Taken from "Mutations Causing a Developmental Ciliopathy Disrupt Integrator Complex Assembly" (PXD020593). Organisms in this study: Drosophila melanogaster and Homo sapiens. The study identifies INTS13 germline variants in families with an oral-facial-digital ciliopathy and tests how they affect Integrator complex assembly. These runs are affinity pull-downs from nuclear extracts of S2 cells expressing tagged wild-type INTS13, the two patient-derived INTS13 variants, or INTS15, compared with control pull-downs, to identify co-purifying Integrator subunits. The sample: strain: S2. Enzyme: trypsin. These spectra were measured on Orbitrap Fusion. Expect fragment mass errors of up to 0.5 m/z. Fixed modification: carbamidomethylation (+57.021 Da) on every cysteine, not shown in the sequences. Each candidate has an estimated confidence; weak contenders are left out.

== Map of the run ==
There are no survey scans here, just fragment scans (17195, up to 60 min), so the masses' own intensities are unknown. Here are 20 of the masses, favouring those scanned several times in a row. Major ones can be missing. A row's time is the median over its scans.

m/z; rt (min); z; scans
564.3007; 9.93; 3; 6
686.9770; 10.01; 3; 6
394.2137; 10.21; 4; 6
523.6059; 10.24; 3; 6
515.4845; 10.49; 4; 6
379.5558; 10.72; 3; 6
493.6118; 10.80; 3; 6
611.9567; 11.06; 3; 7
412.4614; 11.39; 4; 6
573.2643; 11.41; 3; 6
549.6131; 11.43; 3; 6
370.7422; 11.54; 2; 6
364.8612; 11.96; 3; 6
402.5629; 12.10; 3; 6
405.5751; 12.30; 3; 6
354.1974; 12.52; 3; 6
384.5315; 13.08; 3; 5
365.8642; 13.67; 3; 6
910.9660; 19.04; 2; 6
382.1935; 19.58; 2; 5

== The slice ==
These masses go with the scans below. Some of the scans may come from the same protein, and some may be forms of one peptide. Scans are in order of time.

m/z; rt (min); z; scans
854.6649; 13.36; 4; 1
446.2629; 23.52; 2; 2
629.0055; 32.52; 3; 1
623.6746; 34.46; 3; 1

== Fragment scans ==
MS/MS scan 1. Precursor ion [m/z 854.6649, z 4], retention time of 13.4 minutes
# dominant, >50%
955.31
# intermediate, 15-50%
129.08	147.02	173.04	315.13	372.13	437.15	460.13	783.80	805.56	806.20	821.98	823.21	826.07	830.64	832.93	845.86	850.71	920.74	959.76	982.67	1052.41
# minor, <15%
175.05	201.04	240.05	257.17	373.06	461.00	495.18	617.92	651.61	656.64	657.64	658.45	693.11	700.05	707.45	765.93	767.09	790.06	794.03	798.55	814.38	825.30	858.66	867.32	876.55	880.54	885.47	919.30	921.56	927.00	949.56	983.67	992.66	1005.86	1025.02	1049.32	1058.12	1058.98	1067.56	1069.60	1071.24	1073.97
Fragment matches: 147.02 y1, 372.13 y3, 826.07 b9, 129.08 y1-H2O, 867.32 y8-NH3
Potential peptides: {"LTTGPNNAGAQSSSSCGTSGLPVSAQTALAEQQPK": 0.45}

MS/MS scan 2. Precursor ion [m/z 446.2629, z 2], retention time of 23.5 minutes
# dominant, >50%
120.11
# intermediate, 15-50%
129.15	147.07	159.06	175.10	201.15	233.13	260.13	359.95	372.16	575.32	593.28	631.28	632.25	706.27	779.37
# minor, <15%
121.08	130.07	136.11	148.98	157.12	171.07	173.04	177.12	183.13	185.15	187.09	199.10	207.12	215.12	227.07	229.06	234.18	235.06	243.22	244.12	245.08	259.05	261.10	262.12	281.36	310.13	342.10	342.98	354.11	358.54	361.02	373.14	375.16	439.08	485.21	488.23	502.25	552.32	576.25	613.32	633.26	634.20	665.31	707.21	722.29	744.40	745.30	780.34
Fragment matches: 147.07 y1, 260.13 y2, 502.25 y4, 631.28 y5, 744.40 y6, 261.10 b2, 129.15 y1-H2O, 485.21 y4-NH3, 613.32 y5-H2O, 372.16 b3-H2O, 233.13 a2
Potential peptides: {"FIEELIK": 0.95}

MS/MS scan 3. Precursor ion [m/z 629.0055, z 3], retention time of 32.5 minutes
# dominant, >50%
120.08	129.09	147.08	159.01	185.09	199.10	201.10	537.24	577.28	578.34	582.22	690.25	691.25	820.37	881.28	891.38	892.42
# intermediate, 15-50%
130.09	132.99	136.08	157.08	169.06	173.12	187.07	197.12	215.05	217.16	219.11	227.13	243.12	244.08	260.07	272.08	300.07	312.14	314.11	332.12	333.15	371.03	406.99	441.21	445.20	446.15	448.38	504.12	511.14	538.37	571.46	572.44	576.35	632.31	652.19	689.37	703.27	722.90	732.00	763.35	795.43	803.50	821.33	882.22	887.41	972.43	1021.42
Fragment matches: 147.08 y1, 260.07 y2, 577.28 y5, 763.35 y6, 820.37 y7, 891.38 y8, 652.19 y12++, 511.14 b4, 582.22 b5, 881.28 b8, 441.21 b8++, 243.12 y2-NH3, 120.08 Imm-F, 159.01 Imm-W, 821.33 y7 isotope, 882.22 b8 isotope, 892.42 y8 isotope
Potential peptides: {"HLLM(+15.99)APSDIAGWGIFLK": 0.99}

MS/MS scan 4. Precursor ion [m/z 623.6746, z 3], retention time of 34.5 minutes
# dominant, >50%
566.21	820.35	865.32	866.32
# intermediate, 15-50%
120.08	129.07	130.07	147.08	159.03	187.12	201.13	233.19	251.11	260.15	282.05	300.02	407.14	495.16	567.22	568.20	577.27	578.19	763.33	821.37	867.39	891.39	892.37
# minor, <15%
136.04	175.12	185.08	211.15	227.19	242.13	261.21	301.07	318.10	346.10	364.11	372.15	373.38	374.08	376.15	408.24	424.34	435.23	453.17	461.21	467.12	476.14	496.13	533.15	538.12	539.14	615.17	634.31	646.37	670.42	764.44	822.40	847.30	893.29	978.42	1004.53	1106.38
Against scan 3, this peptide measures about 15.99 Da lighter. The peaks in common include that scan's y1, y2, y5, y6, y7 and y8. Moved by the same mass: that scan's b4 to 495.16, b5 to 566.21, b8 to 865.32.
Fragment matches: 147.08 y1, 260.15 y2, 407.14 y3, 577.27 y5, 763.33 y6, 820.35 y7, 891.39 y8, 1004.53 y9, 251.11 b2, 364.11 b3, 495.16 b4, 566.21 b5, 865.32 b8, 978.42 b9, 1106.38 b11, 242.13 y2-H2O, 346.10 b3-H2O, 847.30 b8-H2O, 424.34 b8-H2O++, 120.08 Imm-F, 159.03 Imm-W, 408.24 y3 isotope, 496.13 b4 isotope, 567.22 b5 isotope, 578.19 y5 isotope, 821.37 y7 isotope, 866.32 b8 isotope
Potential peptides: {"HLLMAPSDIAGWGIFLK": 0.99}

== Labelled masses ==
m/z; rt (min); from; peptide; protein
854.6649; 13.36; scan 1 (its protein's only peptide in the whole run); LTTGPNNAGAQSSSSCGTSGLPVSAQTALAEQQPK (only a guess); ASXL3, if the peptide is right (rests on one peptide)
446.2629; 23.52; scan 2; FIEELIK; E(z) (or a close relative)
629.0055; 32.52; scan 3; HLLM(+15.99)APSDIAGWGIFLK; E(z)
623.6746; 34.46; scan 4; HLLMAPSDIAGWGIFLK; E(z)

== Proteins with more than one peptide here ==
- Scans 2, 3 and 4: 2 peptides of Histone-lysine N-methyltransferase E(z) (E(z), P42124). These scans cover residues 138-144 and 627-643 of its 760 residues. 1 of the peptides could also come from a close relative.